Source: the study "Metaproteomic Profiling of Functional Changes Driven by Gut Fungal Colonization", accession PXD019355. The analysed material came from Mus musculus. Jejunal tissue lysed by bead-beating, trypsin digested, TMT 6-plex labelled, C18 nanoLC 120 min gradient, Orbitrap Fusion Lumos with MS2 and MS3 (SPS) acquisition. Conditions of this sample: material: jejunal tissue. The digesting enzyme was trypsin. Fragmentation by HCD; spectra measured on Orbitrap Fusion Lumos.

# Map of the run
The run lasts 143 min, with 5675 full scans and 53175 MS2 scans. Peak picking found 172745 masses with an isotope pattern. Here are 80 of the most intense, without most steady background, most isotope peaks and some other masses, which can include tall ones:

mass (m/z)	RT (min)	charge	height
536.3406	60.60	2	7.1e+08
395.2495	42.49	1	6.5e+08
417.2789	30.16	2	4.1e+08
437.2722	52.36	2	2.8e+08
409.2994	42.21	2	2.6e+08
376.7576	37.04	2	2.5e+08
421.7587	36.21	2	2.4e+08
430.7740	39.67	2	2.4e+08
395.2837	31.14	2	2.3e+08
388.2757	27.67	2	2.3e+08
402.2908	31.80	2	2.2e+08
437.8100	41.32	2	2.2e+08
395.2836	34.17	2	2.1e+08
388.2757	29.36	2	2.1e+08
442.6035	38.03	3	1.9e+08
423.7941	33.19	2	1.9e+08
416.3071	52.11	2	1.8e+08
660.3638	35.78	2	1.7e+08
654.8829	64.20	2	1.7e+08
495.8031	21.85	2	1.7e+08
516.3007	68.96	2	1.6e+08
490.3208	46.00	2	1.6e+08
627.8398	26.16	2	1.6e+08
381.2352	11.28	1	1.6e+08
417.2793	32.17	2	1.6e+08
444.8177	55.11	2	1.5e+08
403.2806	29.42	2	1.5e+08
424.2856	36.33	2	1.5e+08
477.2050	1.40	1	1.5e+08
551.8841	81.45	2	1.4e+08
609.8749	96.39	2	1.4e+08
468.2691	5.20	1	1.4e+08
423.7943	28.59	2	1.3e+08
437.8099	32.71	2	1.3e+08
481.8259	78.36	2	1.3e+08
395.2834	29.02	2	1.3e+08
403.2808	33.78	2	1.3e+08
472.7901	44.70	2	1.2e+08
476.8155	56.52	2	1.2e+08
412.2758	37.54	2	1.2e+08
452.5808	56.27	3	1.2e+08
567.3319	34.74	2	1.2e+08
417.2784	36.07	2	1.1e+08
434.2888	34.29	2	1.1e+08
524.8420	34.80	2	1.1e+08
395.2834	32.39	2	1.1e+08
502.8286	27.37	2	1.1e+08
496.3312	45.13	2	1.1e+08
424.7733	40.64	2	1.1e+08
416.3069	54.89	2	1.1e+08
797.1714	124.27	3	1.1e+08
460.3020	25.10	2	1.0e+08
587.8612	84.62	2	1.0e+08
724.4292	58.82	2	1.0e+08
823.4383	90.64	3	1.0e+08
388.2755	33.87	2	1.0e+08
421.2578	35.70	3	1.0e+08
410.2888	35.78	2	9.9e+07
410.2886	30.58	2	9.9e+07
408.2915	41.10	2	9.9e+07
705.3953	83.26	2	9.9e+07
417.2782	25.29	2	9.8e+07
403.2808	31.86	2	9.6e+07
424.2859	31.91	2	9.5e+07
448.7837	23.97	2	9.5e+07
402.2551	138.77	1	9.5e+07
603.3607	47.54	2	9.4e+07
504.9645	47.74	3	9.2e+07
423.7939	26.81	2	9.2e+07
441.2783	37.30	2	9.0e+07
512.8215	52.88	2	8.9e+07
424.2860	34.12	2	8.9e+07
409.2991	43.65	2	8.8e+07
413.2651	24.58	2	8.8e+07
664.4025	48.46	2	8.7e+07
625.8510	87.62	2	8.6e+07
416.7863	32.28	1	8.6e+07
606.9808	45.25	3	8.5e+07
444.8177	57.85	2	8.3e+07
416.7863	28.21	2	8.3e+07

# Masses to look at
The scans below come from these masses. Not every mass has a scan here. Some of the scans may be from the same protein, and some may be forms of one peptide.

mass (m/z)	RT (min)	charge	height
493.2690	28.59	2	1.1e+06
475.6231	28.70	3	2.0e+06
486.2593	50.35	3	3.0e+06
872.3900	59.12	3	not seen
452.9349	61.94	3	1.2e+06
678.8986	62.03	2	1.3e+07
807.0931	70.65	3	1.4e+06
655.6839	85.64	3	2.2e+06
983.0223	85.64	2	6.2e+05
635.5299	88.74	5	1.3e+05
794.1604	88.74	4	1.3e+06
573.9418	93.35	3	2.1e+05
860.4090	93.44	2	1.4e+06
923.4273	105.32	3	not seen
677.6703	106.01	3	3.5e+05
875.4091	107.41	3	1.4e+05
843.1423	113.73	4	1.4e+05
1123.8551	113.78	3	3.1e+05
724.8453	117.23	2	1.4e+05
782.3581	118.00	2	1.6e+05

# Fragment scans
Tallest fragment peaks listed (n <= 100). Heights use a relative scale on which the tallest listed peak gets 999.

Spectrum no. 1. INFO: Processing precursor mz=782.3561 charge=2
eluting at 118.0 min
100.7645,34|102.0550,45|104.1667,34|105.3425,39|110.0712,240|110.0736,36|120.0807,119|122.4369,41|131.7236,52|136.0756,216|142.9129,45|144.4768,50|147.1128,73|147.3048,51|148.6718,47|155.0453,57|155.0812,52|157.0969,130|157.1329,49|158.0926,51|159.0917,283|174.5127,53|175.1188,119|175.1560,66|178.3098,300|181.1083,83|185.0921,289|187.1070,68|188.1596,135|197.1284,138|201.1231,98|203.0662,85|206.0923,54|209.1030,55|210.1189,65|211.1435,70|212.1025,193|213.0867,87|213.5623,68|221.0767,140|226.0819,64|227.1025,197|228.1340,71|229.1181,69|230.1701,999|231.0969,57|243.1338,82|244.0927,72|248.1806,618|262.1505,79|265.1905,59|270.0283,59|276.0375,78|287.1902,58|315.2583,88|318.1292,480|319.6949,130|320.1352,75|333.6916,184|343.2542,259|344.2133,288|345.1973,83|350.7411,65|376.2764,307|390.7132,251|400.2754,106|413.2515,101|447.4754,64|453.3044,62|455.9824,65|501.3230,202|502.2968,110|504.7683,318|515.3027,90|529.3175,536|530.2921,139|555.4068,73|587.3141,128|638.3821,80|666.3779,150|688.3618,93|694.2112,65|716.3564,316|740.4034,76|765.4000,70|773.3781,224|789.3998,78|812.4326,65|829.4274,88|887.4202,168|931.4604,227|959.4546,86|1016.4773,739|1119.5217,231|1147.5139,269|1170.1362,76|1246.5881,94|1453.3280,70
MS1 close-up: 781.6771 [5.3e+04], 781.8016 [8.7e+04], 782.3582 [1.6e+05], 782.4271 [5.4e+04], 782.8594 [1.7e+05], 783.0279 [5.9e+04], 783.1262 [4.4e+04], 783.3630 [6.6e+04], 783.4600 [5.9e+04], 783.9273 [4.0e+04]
Possible peptides:
#1 [+229.1629]-NWGEGWGMVPSD (secure, 99%)
Protein: a variant or close relative of Pancreatic alpha-amylase 2a5 (Amy2a5, P00688)
Marked peaks:
- 230.1701: intact tag
- 1016.4773: b7
- 318.1292: y3
- 716.3564: b4
- 344.2133: b1
- 159.0917: imm W
- 1147.5139: b8
- 1119.5217: a8
- 931.4604: a6
- 773.3781: b5
- 221.0767: y2
- 530.2921: b2
- 587.3141: b3
- 502.2968: a2
- 1246.5881: b9
- 688.3618: a4
- 959.4546: b6
- 203.0662: y2-H2O
- 244.0927: internal GEG
- 226.0819: internal GEG-H2O
- 102.0550: imm E

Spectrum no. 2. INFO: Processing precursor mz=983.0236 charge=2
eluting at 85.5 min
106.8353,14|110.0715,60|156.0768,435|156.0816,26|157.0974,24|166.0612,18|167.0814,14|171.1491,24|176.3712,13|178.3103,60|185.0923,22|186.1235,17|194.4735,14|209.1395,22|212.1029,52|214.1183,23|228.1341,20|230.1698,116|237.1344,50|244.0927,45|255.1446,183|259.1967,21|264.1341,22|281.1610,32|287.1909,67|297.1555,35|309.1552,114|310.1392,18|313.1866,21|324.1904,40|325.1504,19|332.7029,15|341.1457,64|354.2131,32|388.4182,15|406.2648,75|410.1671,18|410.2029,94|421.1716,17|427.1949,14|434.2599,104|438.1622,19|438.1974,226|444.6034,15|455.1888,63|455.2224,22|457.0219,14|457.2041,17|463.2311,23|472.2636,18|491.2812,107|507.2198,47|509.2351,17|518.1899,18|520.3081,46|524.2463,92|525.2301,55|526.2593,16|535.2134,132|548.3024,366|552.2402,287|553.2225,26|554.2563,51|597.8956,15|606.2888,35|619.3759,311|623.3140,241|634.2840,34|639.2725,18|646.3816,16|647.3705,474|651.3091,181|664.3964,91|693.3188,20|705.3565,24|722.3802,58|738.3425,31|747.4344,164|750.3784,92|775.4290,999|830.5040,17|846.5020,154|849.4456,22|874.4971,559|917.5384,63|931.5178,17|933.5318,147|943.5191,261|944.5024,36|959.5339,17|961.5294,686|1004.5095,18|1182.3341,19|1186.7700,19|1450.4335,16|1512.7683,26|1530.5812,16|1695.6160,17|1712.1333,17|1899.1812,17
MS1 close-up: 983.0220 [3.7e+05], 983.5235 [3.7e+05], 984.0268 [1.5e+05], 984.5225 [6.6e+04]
Possible peptides:
#1 [+229.1629]-GFGGVQVSPPNENVVVH (secure, 99%)
Protein: Pancreatic alpha-amylase 2a5 (Amy2a5, P00688)
Marked peaks:
- 775.4290: b6
- 961.5294: b8
- 874.4971: b7
- 647.3705: b5
- 156.0768: y1
- 548.3024: b4
- 619.3759: a5
- 552.2402: internal PPNEN
- 943.5191: b8-H2O
- 438.1974: internal PPNE
- 255.1446: y2
- 651.3091: internal PPNENV
- 747.4344: a6
- 846.5020: a7
- 933.5318: a8
- 230.1698: intact tag
- 309.1552: internal PPN
- 491.2812: b3
- 434.2599: b2
- 406.2648: a2
- 287.1909: b1
- 341.1457: internal PNE
- 455.1888: internal PNEN
- 110.0715: imm H
- 212.1029: internal PN
- 554.2563: internal PNENV
- 237.1344: y2-H2O
- 520.3081: a4
- 244.0927: internal NE
- 944.5024: b8-NH3
- 354.2131: y3
- 1512.7683: b13
- 157.0974: internal GV
- 214.1183: internal NV
- 185.0923: internal SP
- 259.1967: a1
- 313.1866: internal NVV
- 228.1341: internal VQ
- 1004.5095: y9
- 457.2041: internal NENV
- 186.1235: internal NV-CO
- 167.0814: internal SP-H2O

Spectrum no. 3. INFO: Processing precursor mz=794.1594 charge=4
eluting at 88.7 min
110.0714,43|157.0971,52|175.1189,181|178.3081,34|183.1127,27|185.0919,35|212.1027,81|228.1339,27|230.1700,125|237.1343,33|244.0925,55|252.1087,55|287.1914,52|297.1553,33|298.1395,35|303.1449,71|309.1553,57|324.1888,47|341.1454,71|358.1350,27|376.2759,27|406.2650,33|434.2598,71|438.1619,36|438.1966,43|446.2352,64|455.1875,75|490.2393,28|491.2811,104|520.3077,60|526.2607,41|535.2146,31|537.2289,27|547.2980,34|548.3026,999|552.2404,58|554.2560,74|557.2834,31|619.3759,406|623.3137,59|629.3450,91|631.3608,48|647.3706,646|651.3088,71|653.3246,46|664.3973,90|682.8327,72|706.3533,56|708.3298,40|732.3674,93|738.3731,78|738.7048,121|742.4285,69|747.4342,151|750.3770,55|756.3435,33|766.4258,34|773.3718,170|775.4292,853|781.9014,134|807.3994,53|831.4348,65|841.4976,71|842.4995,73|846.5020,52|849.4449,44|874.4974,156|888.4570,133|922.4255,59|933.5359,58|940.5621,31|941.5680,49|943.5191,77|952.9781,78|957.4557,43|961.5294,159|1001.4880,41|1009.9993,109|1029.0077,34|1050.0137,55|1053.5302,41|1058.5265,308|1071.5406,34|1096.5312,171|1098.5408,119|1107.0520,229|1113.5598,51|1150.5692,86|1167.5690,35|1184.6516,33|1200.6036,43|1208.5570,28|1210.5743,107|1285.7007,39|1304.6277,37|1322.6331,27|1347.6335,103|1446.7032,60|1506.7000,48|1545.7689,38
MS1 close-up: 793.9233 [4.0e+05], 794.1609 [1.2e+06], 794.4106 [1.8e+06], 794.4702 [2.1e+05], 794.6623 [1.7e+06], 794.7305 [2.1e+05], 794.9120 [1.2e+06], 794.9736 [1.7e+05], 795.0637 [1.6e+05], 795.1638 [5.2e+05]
Relative to scan 2, this peptide measures about 1208.58 Da heavier. Recurring here: scan 2's b1, b2, b3, b4, b5, b6, b7 and b8.
Possible peptides:
#1 [+229.1629]-GFGGVQVSPPNENVVVHNPSRPWWER (secure, 99%)
Protein: Pancreatic alpha-amylase 2a5 (Amy2a5, P00688)
Marked peaks:
- 548.3026: b4
- 775.4292: b6
- 647.3706: b5
- 619.3759: a5
- 1058.5265: y17++
- 1107.0520: y18++
- 175.1189: y1
- 1096.5312: y8-NH3
- 773.3718: y5
- 961.5294: b8
- 874.4974: b7
- 747.4342: a6
- 781.9014: y12++
- 888.4570: y14++
- 230.1700: intact tag
- 738.7048: y18+++ M+1
- 1098.5408: y18-NH3++
- 1009.9993: y16++
- 1210.5743: y9-NH3
- 491.2811: b3
- 1347.6335: y10-NH3
- 732.3674: y11++
- 1150.5692: y19++
- 212.1027: internal PN
- 738.3731: y18+++
- 952.9781: y15++
- 943.5191: b8-H2O
- 455.1875: internal PNEN
- 554.2560: internal PNENV
- 682.8327: y10++
- 341.1454: internal PNE
- 651.3088: internal PPNENV
- 434.2598: b2
- 831.4348: y13++
- 1446.7032: y11-NH3
- 520.3077: a4
- 933.5359: a8
- 552.2404: internal PPNEN
- 309.1553: internal PPN
- 252.1087: internal HN
- 1050.0137: y17-NH3++
- 244.0925: internal NE
- 846.5020: a7
- 287.1914: b1
- 157.0971: internal GV
- 1113.5598: y8
- 653.3246: internal PNENVV
- 110.0714: imm H
- 438.1966: internal PPNE
- 1001.4880: y16-NH3++
- 1545.7689: y12-NH3
- 185.0919: internal SP
- 406.2650: a2
- 756.3435: y5-NH3
- 237.1343: internal VH
- 557.2834: y8++
- 490.2393: y3
- 358.1350: internal NEN
- 228.1339: internal VQ

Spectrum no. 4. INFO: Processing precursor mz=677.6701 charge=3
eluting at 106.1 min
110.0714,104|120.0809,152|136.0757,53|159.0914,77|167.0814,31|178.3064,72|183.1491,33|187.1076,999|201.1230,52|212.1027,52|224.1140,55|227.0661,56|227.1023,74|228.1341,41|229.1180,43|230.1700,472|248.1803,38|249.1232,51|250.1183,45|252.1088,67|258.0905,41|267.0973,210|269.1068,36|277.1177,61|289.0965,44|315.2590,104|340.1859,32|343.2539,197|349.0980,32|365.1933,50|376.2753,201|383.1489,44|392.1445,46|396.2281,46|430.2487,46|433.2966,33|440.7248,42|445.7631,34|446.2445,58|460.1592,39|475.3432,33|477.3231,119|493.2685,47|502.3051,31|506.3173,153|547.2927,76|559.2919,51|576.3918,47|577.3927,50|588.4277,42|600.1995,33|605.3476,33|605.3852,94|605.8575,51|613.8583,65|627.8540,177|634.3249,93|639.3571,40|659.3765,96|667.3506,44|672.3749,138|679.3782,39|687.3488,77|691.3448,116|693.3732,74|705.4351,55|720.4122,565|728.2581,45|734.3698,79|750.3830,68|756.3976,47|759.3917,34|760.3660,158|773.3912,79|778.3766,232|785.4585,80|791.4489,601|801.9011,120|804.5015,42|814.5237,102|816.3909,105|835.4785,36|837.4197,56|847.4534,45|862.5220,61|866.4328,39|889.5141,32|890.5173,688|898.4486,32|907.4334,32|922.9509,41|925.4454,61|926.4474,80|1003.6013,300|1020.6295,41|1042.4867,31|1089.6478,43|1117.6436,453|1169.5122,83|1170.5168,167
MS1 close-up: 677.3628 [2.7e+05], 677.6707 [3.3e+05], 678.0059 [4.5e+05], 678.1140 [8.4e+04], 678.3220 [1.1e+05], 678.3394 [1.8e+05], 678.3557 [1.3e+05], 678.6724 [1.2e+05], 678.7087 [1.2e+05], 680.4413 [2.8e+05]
Possible peptides:
#1 [+229.1629]-IYVDAVINHMC[+57.0215]GAGNPA (secure, 99%)
Protein: Pancreatic alpha-amylase 2a5 (Amy2a5, P00688)
Marked peaks:
- 187.1076: y2
- 890.5173: b6
- 791.4489: b5
- 720.4122: b4
- 230.1700: intact tag
- 1117.6436: b8
- 1003.6013: b7
- 343.2539: b1
- 627.8540: b9++
- 506.3173: b2
- 801.9011: b12++
- 315.2590: a1
- 110.0714: imm H
- 605.3852: b3
- 773.3912: b11++
- 693.3732: b10++
- 252.1088: internal NH
- 862.5220: a6
- 837.4197: b13++
- 224.1140: internal NH-CO
- 136.0757: imm Y
- 212.1027: internal NP
- 577.3927: a3
- 365.1933: internal INH
- 289.0965: internal C[+57.0215]GA
- 383.1489: internal NHM
- 1089.6478: a8
- 228.1341: internal IN
- 922.9509: b15++
- 269.1068: internal HM
- 349.0980: internal MC[+57.0215]G

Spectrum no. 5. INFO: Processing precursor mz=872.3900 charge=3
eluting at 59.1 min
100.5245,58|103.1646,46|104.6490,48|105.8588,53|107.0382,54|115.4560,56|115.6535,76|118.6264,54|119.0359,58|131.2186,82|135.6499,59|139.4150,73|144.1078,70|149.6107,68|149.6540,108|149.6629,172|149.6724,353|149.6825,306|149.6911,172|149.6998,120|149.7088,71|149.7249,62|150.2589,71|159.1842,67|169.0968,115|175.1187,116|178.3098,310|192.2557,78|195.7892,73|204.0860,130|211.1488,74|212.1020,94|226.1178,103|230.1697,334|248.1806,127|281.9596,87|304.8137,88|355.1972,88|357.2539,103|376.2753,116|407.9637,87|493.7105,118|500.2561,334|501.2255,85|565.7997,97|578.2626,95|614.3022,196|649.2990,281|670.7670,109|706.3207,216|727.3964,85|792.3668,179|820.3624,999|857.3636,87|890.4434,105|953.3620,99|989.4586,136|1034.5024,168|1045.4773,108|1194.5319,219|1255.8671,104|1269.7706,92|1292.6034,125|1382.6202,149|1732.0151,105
Possible peptides:
#1 [+229.1629]-MC[+57.0215]GAGNPAGTSSTC[+57.0215]GSYLNPNNR (secure, 99%)
Protein: Pancreatic alpha-amylase 2a5 (Amy2a5, P00688)
Marked peaks:
- 820.3624: b6
- 230.1697: intact tag
- 500.2561: y4
- 649.2990: b4
- 1194.5319: y10
- 706.3207: b5
- 614.3022: y5
- 792.3668: a6
- 1034.5024: y9
- 1382.6202: y12
- 175.1187: y1
- 1045.4773: b9
- 890.4434: y7
- 226.1178: internal PAG
- 578.2626: b3

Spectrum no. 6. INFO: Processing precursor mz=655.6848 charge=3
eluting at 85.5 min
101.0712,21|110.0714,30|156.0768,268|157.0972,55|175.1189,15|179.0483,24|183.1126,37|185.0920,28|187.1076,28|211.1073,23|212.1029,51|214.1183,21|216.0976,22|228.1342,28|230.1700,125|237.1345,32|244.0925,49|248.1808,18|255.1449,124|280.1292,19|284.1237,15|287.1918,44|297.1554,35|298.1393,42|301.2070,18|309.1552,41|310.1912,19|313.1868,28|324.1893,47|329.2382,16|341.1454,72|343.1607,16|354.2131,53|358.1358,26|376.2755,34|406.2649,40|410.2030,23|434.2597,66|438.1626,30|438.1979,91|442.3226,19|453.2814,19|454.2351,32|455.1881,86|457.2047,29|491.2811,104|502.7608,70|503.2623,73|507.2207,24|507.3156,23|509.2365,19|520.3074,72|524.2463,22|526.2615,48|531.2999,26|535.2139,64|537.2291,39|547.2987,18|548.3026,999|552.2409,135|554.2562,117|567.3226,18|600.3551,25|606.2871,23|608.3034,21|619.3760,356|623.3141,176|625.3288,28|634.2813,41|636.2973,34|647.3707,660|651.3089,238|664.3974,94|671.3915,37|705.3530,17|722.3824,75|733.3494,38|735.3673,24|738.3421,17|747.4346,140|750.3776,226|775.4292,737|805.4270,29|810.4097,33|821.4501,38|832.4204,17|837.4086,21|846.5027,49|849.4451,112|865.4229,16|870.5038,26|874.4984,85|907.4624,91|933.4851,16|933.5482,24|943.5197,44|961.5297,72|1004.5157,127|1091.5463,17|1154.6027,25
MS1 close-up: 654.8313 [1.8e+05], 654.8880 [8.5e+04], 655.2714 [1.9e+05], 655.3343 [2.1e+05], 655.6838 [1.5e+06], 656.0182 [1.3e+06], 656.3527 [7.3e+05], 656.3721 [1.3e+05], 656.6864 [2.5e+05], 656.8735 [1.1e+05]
Same neutral mass as scan 2, at another charge and at about the same time. Recurring here: that scan's b5, b6, b7, b8, y1, y2, y3 and y9.
Possible peptides:
#1 [+229.1629]-GFGGVQVSPPNENVVVH (secure, 99%)
Protein: Pancreatic alpha-amylase 2a5 (Amy2a5, P00688)
Marked peaks:
- 548.3026: b4
- 775.4292: b6
- 647.3707: b5
- 619.3760: a5
- 156.0768: y1
- 651.3089: internal PPNENV
- 747.4346: a6
- 552.2409: internal PPNEN
- 1004.5157: y9
- 230.1700: intact tag
- 255.1449: y2
- 554.2562: internal PNENV
- 491.2811: b3
- 438.1979: internal PPNE
- 907.4624: y8
- 455.1881: internal PNEN
- 874.4984: b7
- 503.2623: y9++ M+1
- 341.1454: internal PNE
- 520.3074: a4
- 961.5297: b8
- 502.7608: y9++
- 434.2597: b2
- 157.0972: internal GV
- 354.2131: y3
- 212.1029: internal PN
- 846.5027: a7
- 244.0925: internal NE
- 943.5197: b8-H2O
- 287.1918: b1
- 309.1552: internal PPN
- 406.2649: a2
- 810.4097: y7
- 237.1345: y2-H2O
- 454.2351: y8++
- 110.0714: imm H
- 457.2047: internal NENV
- 185.0920: internal SP
- 228.1342: internal VQ
- 187.1076: internal VS
- 313.1868: internal NVV
- 358.1358: internal NEN
- 216.0976: internal NE-CO
- 214.1183: internal NV
- 101.0712: imm Q
- 453.2814: y4
- 567.3226: y5
- 1091.5463: y10
- 343.1607: internal ENV

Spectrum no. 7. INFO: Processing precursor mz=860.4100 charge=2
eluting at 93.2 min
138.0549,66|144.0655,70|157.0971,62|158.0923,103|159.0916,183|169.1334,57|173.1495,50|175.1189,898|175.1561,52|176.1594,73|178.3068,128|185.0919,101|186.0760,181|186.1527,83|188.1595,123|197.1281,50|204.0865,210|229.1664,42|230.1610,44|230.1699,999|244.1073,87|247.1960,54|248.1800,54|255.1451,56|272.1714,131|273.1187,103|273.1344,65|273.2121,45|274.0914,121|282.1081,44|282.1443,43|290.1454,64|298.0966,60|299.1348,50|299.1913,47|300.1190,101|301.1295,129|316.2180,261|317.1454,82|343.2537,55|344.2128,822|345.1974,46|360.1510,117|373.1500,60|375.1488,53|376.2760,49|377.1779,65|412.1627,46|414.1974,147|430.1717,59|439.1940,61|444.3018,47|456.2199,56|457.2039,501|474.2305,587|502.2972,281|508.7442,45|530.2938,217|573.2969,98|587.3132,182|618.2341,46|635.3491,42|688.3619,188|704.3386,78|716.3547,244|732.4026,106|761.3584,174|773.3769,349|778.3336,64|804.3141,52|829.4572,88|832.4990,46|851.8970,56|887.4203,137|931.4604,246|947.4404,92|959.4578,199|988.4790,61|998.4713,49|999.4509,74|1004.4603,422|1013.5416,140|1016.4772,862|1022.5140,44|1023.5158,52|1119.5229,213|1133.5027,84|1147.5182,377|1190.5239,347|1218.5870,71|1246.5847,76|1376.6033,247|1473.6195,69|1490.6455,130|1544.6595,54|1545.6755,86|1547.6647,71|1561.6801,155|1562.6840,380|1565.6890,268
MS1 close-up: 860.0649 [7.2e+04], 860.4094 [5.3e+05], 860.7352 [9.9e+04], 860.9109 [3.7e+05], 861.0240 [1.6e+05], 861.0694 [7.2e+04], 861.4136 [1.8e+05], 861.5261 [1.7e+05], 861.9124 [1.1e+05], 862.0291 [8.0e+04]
Against scan 1, the neutral mass is about 156.11 Da heavier. Shared peaks include that scan's b2, b3, b4, b5, b6, b7, b8 and b9. Shifted by that mass: scan 1's y2 to 377.1779 (y3 here), y3 to 474.2305 (y4 here).
Possible peptides:
#1 [+229.1629]-NWGEGWGMVPSDR (secure, 99%)
Protein: a variant or close relative of Pancreatic alpha-amylase 2a5 (Amy2a5, P00688)
Marked peaks:
- 230.1699: intact tag
- 175.1189: y1
- 1016.4772: b7
- 344.2128: b1
- 474.2305: y4
- 457.2039: y4-NH3
- 1004.4603: y9
- 1147.5182: b8
- 773.3769: b5
- 1190.5239: y11
- 502.2972: a2
- 316.2180: a1
- 1376.6033: y12
- 931.4604: a6
- 716.3547: b4
- 530.2938: b2
- 1119.5229: a8
- 959.4578: b6
- 688.3619: a4
- 159.0916: imm W
- 587.3132: b3
- 761.3584: y7
- 301.1295: internal GWG
- 360.1510: y3-NH3
- 273.1187: y2-NH3
- 158.0923: y1-NH3
- 300.1190: internal PSD
- 185.0919: internal PS
- 573.2969: y5
- 947.4404: y8
- 244.1073: internal WG
- 1133.5027: y10
- 704.3386: y6
- 1246.5847: b9
- 999.4509: b7-NH3
- 1218.5870: a9
- 377.1779: y3
- 290.1454: y2
- 157.0971: internal PS-CO
- 988.4790: a7
- 373.1500: internal WGE
- 430.1717: internal WGEG
- 169.1334: internal VP-CO
- 851.8970: precursor-NH3++
- 456.2199: y4-H2O
- 375.1488: internal WGM
- 197.1281: internal VP
- 998.4713: b7-H2O
- 282.1081: internal PSD-H2O

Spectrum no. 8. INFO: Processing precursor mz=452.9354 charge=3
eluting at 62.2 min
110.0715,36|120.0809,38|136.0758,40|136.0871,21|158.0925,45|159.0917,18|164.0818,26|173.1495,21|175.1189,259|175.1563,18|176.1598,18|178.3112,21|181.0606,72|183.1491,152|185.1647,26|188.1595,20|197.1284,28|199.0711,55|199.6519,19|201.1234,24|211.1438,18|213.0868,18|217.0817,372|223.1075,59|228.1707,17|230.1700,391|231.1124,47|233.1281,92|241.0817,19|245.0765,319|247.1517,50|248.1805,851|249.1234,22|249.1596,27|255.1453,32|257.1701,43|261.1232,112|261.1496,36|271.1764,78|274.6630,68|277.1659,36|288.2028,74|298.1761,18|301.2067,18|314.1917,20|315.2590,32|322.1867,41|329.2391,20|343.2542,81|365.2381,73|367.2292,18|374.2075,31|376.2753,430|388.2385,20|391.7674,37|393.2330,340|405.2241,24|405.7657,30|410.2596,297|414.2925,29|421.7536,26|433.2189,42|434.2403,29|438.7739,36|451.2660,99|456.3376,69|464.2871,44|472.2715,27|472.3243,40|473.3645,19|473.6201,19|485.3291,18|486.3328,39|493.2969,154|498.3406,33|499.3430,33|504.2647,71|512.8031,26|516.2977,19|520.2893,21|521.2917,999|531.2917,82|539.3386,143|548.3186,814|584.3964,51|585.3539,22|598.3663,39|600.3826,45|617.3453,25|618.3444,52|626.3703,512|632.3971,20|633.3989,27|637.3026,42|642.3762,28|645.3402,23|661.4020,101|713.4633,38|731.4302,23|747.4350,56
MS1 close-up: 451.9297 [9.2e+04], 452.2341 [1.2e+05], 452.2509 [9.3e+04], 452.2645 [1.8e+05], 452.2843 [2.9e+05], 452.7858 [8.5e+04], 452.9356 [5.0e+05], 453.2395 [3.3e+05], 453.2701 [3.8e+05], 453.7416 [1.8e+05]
Possible peptides:
#1 [+229.1629]-YQPISYK[+229.1629] (probable, 95%)
Protein: Pancreatic alpha-amylase 2a5 (Amy2a5, P00688) (or a close relative)
Marked peaks:
- 521.2917: b2
- 626.3703: y3
- 376.2753: y1
- 230.1700: intact tag
- 393.2330: b1
- 493.2969: a2
- 539.3386: y2
- 365.2381: a1
- 504.2647: b2-NH3
- 618.3444: b3
- 136.0758: imm Y
- 731.4302: b4
- 298.1761: internal PIS

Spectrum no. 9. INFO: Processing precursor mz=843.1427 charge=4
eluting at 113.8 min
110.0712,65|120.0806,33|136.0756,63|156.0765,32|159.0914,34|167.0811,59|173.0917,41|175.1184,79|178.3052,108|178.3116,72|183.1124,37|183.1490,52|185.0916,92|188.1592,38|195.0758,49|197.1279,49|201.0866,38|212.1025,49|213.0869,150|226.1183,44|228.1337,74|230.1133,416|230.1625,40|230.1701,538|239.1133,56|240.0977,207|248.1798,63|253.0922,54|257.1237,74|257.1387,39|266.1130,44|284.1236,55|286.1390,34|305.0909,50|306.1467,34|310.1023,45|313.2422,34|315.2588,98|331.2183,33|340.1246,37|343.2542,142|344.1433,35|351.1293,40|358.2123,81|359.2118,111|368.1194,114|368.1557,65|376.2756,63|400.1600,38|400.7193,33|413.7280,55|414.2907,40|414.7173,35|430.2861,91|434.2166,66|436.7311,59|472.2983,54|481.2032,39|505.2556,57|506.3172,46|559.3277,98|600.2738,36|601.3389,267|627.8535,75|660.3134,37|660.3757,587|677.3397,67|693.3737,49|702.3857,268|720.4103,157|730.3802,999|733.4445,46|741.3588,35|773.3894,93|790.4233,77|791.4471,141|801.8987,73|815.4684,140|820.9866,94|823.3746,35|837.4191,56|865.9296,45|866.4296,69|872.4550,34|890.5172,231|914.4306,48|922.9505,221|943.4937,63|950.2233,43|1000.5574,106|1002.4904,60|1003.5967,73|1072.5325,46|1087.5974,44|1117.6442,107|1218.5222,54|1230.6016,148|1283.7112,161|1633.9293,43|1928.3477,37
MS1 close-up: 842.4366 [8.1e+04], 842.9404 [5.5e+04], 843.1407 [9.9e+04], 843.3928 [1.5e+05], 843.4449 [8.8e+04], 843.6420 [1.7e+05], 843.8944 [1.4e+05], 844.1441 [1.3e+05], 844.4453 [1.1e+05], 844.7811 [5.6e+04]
Against scan 4, the neutral mass is about 1338.55 Da heavier. Shared peaks include scan 4's b7, b8, b9++, b10++, b11++, b12++, b13++ and b15++.
Possible peptides:
#1 [+229.1629]-IYVDAVINHMC[+57.0215]GAGNPAGTSSTC[+57.0215]GSYLNPN (secure, 99%)
Protein: Pancreatic alpha-amylase 2a5 (Amy2a5, P00688)
Marked peaks:
- 230.1701: intact tag
- 230.1133: y2
- 890.5172: b6
- 922.9505: b15++
- 720.4103: b4
- 213.0869: y2-NH3
- 343.2542: b1
- 791.4471: b5
- 1117.6442: b8
- 315.2588: a1
- 773.3894: b11++
- 627.8535: b9++
- 1003.5967: b7
- 801.8987: b12++
- 866.4296: b14++ M+1
- 110.0712: imm H
- 136.0756: imm Y
- 837.4191: b13++
- 305.0909: internal C[+57.0215]GS
- 693.3737: b10++
- 212.1025: y2-H2O
- 914.4306: b15-NH3++
- 506.3172: b2
- 865.9296: b14++
- 226.1183: internal PAG
- 286.1390: internal VDA

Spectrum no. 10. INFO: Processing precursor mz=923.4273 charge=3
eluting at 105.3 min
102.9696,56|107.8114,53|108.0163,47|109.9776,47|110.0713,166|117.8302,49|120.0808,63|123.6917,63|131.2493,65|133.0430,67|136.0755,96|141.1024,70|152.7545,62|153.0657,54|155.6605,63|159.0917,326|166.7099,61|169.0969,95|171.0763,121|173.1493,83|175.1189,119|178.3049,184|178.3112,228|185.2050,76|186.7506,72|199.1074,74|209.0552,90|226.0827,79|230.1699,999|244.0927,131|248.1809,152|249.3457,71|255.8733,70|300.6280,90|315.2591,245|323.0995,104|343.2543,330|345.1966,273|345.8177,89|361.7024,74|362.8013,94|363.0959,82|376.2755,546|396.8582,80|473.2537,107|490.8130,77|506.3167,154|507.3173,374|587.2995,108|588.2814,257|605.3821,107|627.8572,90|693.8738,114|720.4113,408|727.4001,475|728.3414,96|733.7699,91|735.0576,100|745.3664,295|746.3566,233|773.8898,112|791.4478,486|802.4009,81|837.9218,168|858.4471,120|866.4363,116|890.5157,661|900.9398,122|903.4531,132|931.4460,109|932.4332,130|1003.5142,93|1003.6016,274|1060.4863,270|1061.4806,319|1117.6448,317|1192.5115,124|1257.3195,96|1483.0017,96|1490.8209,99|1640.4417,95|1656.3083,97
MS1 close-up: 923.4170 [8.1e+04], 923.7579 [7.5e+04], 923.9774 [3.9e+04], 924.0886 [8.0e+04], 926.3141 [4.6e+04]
Against scan 9, the neutral mass is about 601.28 Da lighter. The peaks in common include scan 9's b1, b2, b4, b5, b6, b7, b8 and b9++.
Possible peptides:
#1 [+229.1629]-IYVDAVINHMC[+57.0215]GAGNPAGTSSTC[+57.0215]GS (probable, 90%)
Protein: Pancreatic alpha-amylase 2a5 (Amy2a5, P00688)
Marked peaks:
- 230.1699: intact tag
- 890.5157: b6
- 791.4478: b5
- 720.4113: b4
- 343.2543: b1
- 1117.6448: b8
- 1003.6016: b7
- 315.2591: a1
- 110.0713: imm H
- 506.3167: b2
- 605.3821: b3
- 323.0995: y3
- 136.0755: imm Y
- 627.8572: b9++
- 133.0430: imm C(cam)

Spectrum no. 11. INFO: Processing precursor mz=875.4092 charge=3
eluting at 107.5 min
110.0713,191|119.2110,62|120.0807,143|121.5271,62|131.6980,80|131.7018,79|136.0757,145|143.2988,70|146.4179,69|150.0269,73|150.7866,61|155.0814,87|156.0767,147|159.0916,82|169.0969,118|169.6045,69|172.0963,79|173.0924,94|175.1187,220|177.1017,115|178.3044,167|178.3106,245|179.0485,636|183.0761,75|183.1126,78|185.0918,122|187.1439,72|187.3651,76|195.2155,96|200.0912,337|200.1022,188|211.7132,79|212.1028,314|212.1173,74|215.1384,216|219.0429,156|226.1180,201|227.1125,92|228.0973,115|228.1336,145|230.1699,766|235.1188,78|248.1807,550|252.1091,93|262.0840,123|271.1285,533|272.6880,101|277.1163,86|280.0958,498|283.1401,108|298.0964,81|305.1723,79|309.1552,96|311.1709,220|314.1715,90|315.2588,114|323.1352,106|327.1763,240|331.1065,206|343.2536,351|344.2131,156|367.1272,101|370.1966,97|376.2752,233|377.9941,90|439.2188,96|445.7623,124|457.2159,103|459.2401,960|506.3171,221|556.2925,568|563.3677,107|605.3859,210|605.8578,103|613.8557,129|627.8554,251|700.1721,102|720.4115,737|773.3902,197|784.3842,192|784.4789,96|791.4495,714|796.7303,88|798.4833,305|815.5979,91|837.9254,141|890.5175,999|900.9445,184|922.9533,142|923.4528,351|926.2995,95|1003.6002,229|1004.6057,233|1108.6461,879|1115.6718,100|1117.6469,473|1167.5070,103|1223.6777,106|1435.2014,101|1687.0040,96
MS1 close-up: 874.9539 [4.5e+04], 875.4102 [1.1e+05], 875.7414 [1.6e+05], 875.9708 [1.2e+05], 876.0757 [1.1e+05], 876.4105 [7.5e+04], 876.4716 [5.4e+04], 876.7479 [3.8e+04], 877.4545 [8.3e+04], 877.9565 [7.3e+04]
Compared with scan 10, this peptide measures about 144.05 Da lighter. Recurring here: that scan's b2, b3, b4, b5, b6, b7, b8 and b9++. Moved by the same mass: that scan's y3 to 179.0485 (y1 here).
Possible peptides:
#1 [+229.1629]-IYVDAVINHMC[+57.0215]GAGNPAGTSSTC[+57.0215] (secure, 99%)
Protein: Pancreatic alpha-amylase 2a5 (Amy2a5, P00688)
Marked peaks:
- 890.5175: b6
- 230.1699: intact tag
- 720.4115: b4
- 791.4495: b5
- 179.0485: y1
- 280.0958: y2
- 1117.6469: b8
- 343.2536: b1
- 627.8554: b9++
- 1004.6057: b7 M+1
- 1003.6002: b7
- 506.3171: b2
- 605.3859: b3
- 226.1180: internal PAG
- 773.3902: b11++
- 110.0713: imm H
- 136.0757: imm Y
- 922.9533: b15++
- 262.0840: y2-H2O
- 315.2588: a1
- 283.1401: internal NPA
- 367.1272: y3

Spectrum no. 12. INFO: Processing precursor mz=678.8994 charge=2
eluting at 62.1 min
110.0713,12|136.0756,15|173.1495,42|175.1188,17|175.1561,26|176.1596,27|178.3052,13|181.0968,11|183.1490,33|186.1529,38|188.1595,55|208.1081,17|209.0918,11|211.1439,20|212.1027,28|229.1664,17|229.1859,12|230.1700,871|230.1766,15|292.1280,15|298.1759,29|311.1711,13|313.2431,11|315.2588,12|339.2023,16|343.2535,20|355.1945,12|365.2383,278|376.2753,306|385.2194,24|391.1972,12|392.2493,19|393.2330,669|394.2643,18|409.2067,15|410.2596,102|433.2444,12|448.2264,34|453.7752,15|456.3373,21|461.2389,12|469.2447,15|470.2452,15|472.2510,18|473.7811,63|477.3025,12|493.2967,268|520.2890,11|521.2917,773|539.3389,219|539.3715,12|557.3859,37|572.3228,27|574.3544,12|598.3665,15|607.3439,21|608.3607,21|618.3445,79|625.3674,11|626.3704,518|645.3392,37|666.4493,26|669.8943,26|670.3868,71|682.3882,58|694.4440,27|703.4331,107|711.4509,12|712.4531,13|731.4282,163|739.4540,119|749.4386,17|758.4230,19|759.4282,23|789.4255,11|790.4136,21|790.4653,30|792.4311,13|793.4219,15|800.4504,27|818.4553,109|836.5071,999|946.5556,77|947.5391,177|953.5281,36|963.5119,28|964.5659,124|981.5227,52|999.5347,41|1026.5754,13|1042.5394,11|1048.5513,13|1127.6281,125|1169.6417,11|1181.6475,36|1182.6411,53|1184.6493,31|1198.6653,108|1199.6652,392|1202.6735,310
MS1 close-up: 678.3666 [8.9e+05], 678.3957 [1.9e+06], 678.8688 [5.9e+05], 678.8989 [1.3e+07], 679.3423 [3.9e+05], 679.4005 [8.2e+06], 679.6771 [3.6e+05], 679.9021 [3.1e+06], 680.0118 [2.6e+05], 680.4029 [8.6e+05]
Same neutral mass as scan 8, in a different charge state and at about the same time. Shared peaks include scan 8's b1, b2, b3, b4, y1, y2 and y3.
Possible peptides:
#1 [+229.1629]-YQPISYK[+229.1629] (secure, 99%)
Protein: Pancreatic alpha-amylase 2a5 (Amy2a5, P00688) (or a close relative)
Marked peaks:
- 836.5071: y5
- 230.1700: intact tag
- 521.2917: b2
- 393.2330: b1
- 626.3704: y3
- 376.2753: y1
- 365.2383: a1
- 493.2967: a2
- 539.3389: y2
- 947.5391: y6-NH3
- 731.4282: b4
- 964.5659: y6
- 739.4540: y4
- 818.4553: b5
- 703.4331: a4
- 618.3445: b3
- 946.5556: y6-H2O
- 670.3868: precursor-NH3++
- 473.7811: y6-H2O++
- 981.5227: b6
- 953.5281: a6
- 183.1490: internal PI-CO
- 790.4653: a5
- 298.1759: internal PIS
- 963.5119: b6-H2O
- 800.4504: b5-H2O
- 669.8943: precursor-H2O++
- 608.3607: y3-H2O
- 211.1439: internal PI
- 339.2023: internal QPI
- 136.0756: imm Y
- 461.2389: internal PISY
Likely interfering peptide: [+229.1629]-TGQEIPVNLR (2+, m/z 678.40): y1 175.1188, y5 598.3665, b4 645.3392, y6 711.4509, b5 758.4230

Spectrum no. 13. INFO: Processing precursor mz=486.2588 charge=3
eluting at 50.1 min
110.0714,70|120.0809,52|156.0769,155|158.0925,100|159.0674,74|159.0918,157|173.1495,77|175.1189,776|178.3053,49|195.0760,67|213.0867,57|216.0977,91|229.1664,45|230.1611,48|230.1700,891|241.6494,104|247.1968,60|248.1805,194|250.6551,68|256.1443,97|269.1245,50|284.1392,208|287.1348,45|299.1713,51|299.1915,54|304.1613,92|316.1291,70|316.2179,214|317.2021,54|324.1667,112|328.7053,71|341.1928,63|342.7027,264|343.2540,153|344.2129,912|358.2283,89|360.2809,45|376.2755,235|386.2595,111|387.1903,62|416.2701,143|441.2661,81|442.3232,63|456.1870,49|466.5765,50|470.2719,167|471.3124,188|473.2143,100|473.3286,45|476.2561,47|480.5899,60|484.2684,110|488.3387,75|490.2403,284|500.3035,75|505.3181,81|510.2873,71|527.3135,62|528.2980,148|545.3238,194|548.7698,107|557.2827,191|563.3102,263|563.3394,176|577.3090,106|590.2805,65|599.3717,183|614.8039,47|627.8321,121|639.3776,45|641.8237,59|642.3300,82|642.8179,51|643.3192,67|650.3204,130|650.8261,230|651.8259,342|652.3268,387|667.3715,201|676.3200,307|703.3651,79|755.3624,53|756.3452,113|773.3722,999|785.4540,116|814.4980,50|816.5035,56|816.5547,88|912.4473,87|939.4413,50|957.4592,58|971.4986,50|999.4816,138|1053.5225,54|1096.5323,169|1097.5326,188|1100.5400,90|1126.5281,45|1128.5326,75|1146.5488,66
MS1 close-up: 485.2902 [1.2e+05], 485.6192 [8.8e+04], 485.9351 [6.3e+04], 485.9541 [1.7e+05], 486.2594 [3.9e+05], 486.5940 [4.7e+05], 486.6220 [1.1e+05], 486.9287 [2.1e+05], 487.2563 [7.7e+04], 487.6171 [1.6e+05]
Compared with scan 3, this peptide measures about 1716.85 Da lighter. The peaks in common include that scan's y1, y3, y5 and y8++.
Possible peptides:
#1 [+229.1629]-NPSRPWWER (secure, 99%)
Protein: Pancreatic alpha-amylase 2a5 (Amy2a5, P00688)
Marked peaks:
- 773.3722: y5
- 344.2129: b1
- 230.1700: intact tag
- 175.1189: y1
- 676.3200: y4
- 490.2403: y3
- 342.7027: b4++
- 316.2179: a1
- 284.1392: internal PW
- 667.3715: b4-NH3
- 557.2827: y8++
- 1097.5326: y8-NH3 M+1
- 1096.5323: y8-NH3
- 159.0918: imm W
- 528.2980: b3
- 999.4816: y7-NH3
- 756.3452: y5-NH3
- 484.2684: b6++
- 548.7698: y8-NH3++
- 577.3090: b7++
- 158.0925: y1-NH3
- 473.2143: y3-NH3
- 256.1443: internal PW-CO
- 304.1613: y2
- 912.4473: y6-NH3
- 642.3300: b8++ M+1
- 441.2661: b2
- 500.3035: a3
- 510.2873: b3-H2O
- 316.1291: internal WE
- 341.1928: internal PSR
- 387.1903: y5++
- 641.8237: b8++
- 755.3624: y5-H2O
- 287.1348: y2-NH3

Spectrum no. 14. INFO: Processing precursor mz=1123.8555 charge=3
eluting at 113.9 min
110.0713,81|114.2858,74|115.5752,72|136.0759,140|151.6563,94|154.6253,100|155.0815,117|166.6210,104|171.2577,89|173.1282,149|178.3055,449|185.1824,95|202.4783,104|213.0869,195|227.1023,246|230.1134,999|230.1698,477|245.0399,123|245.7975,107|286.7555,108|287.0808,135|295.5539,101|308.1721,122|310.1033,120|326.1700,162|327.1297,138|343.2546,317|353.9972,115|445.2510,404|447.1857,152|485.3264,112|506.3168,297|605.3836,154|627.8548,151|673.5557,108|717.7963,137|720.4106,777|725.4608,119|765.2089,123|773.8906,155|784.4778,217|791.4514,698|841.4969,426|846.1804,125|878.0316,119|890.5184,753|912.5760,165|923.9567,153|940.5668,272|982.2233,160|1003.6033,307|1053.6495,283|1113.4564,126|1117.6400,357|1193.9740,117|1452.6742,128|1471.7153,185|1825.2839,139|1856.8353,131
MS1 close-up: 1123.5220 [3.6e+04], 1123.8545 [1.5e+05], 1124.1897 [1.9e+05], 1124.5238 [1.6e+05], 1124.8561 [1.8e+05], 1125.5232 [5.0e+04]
The same neutral mass as scan 9, at another charge and at about the same time. Shared peaks include scan 9's b2, b4, b5, b6, b7, b8, b9++ and y2.
Possible peptides:
#1 [+229.1629]-IYVDAVINHMC[+57.0215]GAGNPAGTSSTC[+57.0215]GSYLNPN (probable, 90%)
Protein: Pancreatic alpha-amylase 2a5 (Amy2a5, P00688)
Marked peaks:
- 230.1134: y2
- 720.4106: b4
- 890.5184: b6
- 791.4514: b5
- 230.1698: intact tag
- 1117.6400: b8
- 343.2546: b1
- 1003.6033: b7
- 506.3168: b2
- 213.0869: y2-NH3
- 605.3836: b3
- 627.8548: b9++
- 136.0759: imm Y
- 327.1297: y3-NH3
- 110.0713: imm H

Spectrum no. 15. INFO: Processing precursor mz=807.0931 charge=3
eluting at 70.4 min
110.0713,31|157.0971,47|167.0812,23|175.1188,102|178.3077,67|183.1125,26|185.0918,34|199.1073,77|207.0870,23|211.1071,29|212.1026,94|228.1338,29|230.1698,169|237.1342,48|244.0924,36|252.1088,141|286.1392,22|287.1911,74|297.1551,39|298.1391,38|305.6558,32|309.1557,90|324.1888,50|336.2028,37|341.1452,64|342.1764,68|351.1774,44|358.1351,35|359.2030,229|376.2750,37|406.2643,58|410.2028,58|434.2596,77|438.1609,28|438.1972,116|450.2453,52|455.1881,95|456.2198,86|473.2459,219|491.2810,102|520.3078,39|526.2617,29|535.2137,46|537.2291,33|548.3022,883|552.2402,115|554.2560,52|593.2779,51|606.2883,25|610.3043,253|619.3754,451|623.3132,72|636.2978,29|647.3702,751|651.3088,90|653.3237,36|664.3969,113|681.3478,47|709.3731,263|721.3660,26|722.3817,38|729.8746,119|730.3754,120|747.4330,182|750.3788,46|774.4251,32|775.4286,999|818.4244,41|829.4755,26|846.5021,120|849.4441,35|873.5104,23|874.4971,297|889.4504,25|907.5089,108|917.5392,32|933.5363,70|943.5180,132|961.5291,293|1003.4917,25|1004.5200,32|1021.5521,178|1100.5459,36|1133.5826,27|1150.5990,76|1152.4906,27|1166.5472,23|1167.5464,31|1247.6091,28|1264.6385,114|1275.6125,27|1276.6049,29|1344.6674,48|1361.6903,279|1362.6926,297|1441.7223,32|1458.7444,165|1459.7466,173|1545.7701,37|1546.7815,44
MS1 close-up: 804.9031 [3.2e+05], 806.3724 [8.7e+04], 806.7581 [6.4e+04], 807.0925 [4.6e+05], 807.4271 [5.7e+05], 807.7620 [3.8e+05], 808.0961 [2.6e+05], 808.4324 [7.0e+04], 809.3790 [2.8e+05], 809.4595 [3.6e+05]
Compared with scan 2, the neutral mass is about 454.22 Da heavier. Recurring here: scan 2's b1, b2, b3, b4, b5, b6, b7 and b8. Moved by the same mass: scan 2's y1 to 610.3043 (y5 here), y2 to 709.3731 (y6 here), y9 to 1458.7444 (y13 here).
Possible peptides:
#1 [+229.1629]-GFGGVQVSPPNENVVVHNPSR (secure, 99%)
Protein: Pancreatic alpha-amylase 2a5 (Amy2a5, P00688)
Marked peaks:
- 775.4286: b6
- 548.3022: b4
- 647.3702: b5
- 619.3754: a5
- 874.4971: b7
- 1362.6926: y12 M+1
- 961.5291: b8
- 1361.6903: y12
- 709.3731: y6
- 610.3043: y5
- 359.2030: y3
- 473.2459: y4
- 747.4330: a6
- 1021.5521: y9
- 1459.7466: y13 M+1
- 230.1698: intact tag
- 1458.7444: y13
- 252.1088: internal HN
- 943.5180: b8-H2O
- 730.3754: y13++ M+1
- 846.5021: a7
- 729.8746: y13++
- 438.1972: internal PPNE
- 552.2402: internal PPNEN
- 1264.6385: y11
- 907.5089: y8
- 175.1188: y1
- 491.2810: b3
- 455.1881: internal PNEN
- 212.1026: internal PN
- 309.1557: internal PPN
- 651.3088: internal PPNENV
- 456.2198: y4-NH3
- 434.2596: b2
- 1150.5990: y10
- 287.1911: b1
- 933.5363: a8
- 342.1764: y3-NH3
- 341.1452: internal PNE
- 406.2643: a2
- 554.2560: internal PNENV
- 450.2453: internal VVHN
- 593.2779: y5-NH3
- 237.1342: internal VH
- 1344.6674: y12-NH3
- 681.3478: y12++
- 157.0971: internal GV
- 1546.7815: y14 M+1
- 351.1774: internal VHN
- 520.3078: a4
- 336.2028: internal VVH
- 1545.7701: y14
- 244.0924: internal NE
- 653.3237: internal PNENVV
- 358.1351: internal NEN
- 185.0918: internal SP
- 305.6558: y5++
- 1441.7223: y13-NH3
- 1004.5200: y9-NH3
- 110.0713: imm H
- 228.1338: internal VQ
- 1247.6091: y11-NH3
- 721.3660: y13-NH3++
- 167.0812: internal SP-H2O

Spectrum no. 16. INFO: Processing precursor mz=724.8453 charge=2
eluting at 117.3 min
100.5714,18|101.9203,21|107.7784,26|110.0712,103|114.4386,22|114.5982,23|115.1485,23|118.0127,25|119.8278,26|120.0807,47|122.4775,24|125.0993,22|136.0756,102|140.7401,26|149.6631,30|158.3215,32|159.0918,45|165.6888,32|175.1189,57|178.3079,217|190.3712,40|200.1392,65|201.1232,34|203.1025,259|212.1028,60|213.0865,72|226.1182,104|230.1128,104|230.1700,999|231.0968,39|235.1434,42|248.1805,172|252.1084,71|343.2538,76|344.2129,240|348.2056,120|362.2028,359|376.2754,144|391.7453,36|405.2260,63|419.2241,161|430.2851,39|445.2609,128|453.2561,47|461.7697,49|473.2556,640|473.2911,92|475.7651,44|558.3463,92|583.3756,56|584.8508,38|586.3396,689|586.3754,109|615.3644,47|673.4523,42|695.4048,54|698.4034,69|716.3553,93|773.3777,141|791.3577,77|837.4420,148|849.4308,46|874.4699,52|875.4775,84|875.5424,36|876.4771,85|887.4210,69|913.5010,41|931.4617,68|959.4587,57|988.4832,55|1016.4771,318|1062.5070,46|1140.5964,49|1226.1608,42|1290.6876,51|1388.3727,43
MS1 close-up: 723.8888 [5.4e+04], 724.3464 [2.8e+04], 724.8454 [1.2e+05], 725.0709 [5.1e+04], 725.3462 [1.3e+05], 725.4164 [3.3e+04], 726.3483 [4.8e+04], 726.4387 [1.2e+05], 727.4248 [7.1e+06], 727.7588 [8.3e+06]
Against scan 1, the neutral mass is about 115.02 Da lighter. The peaks in common include that scan's b1, b4, b5, b6 and b7. Moved by the same mass: scan 1's y3 to 203.1025 (y2 here).
Possible peptides:
#1 [+229.1629]-NWGEGWGMVPS (favoured, 65%)
Protein: a variant or close relative of Pancreatic alpha-amylase 2a5 (Amy2a5, P00688), if the peptide is right
Marked peaks:
- 230.1700: intact tag
- 1016.4771: b7
- 203.1025: y2
- 344.2129: b1
- 773.3777: b5
- 716.3553: b4
- 931.4617: a6
- 959.4587: b6
- 988.4832: a7
- 159.0918: imm W

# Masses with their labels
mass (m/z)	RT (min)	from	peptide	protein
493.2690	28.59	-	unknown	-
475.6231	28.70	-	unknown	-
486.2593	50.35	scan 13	[+229.1629]-NPSRPWWER	Amy2a5
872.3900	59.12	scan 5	[+229.1629]-MC[+57.0215]GAGNPAGTSSTC[+57.0215]GSYLNPNNR	Amy2a5
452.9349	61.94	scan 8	[+229.1629]-YQPISYK[+229.1629]	Amy2a5 (or a close relative)
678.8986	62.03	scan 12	[+229.1629]-YQPISYK[+229.1629]	Amy2a5 (or a close relative)
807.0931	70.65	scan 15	[+229.1629]-GFGGVQVSPPNENVVVHNPSR	Amy2a5
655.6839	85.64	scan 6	[+229.1629]-GFGGVQVSPPNENVVVH	Amy2a5
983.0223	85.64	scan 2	[+229.1629]-GFGGVQVSPPNENVVVH	Amy2a5
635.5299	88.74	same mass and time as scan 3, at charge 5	[+229.1629]-GFGGVQVSPPNENVVVHNPSRPWWER	Amy2a5
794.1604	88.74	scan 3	[+229.1629]-GFGGVQVSPPNENVVVHNPSRPWWER	Amy2a5
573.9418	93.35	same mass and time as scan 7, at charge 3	[+229.1629]-NWGEGWGMVPSDR	a variant or close relative of Amy2a5
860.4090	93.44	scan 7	[+229.1629]-NWGEGWGMVPSDR	a variant or close relative of Amy2a5
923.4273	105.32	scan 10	[+229.1629]-IYVDAVINHMC[+57.0215]GAGNPAGTSSTC[+57.0215]GS	Amy2a5
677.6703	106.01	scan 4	[+229.1629]-IYVDAVINHMC[+57.0215]GAGNPA	Amy2a5
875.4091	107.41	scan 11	[+229.1629]-IYVDAVINHMC[+57.0215]GAGNPAGTSSTC[+57.0215]	Amy2a5
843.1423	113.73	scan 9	[+229.1629]-IYVDAVINHMC[+57.0215]GAGNPAGTSSTC[+57.0215]GSYLNPN	Amy2a5
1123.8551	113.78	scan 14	[+229.1629]-IYVDAVINHMC[+57.0215]GAGNPAGTSSTC[+57.0215]GSYLNPN	Amy2a5
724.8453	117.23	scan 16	[+229.1629]-NWGEGWGMVPS (uncertain)	a variant or close relative of Amy2a5, if the peptide is right
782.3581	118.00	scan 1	[+229.1629]-NWGEGWGMVPSD	a variant or close relative of Amy2a5

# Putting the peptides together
- Scans 1, 2, 3, 4, 5, 6, 7, 8, 9, 10, 11, 12, 13, 14 and 15: 12 peptides of Pancreatic alpha-amylase 2a5 (Amy2a5, P00688) or of its close relatives. Scan 16 may belong here too.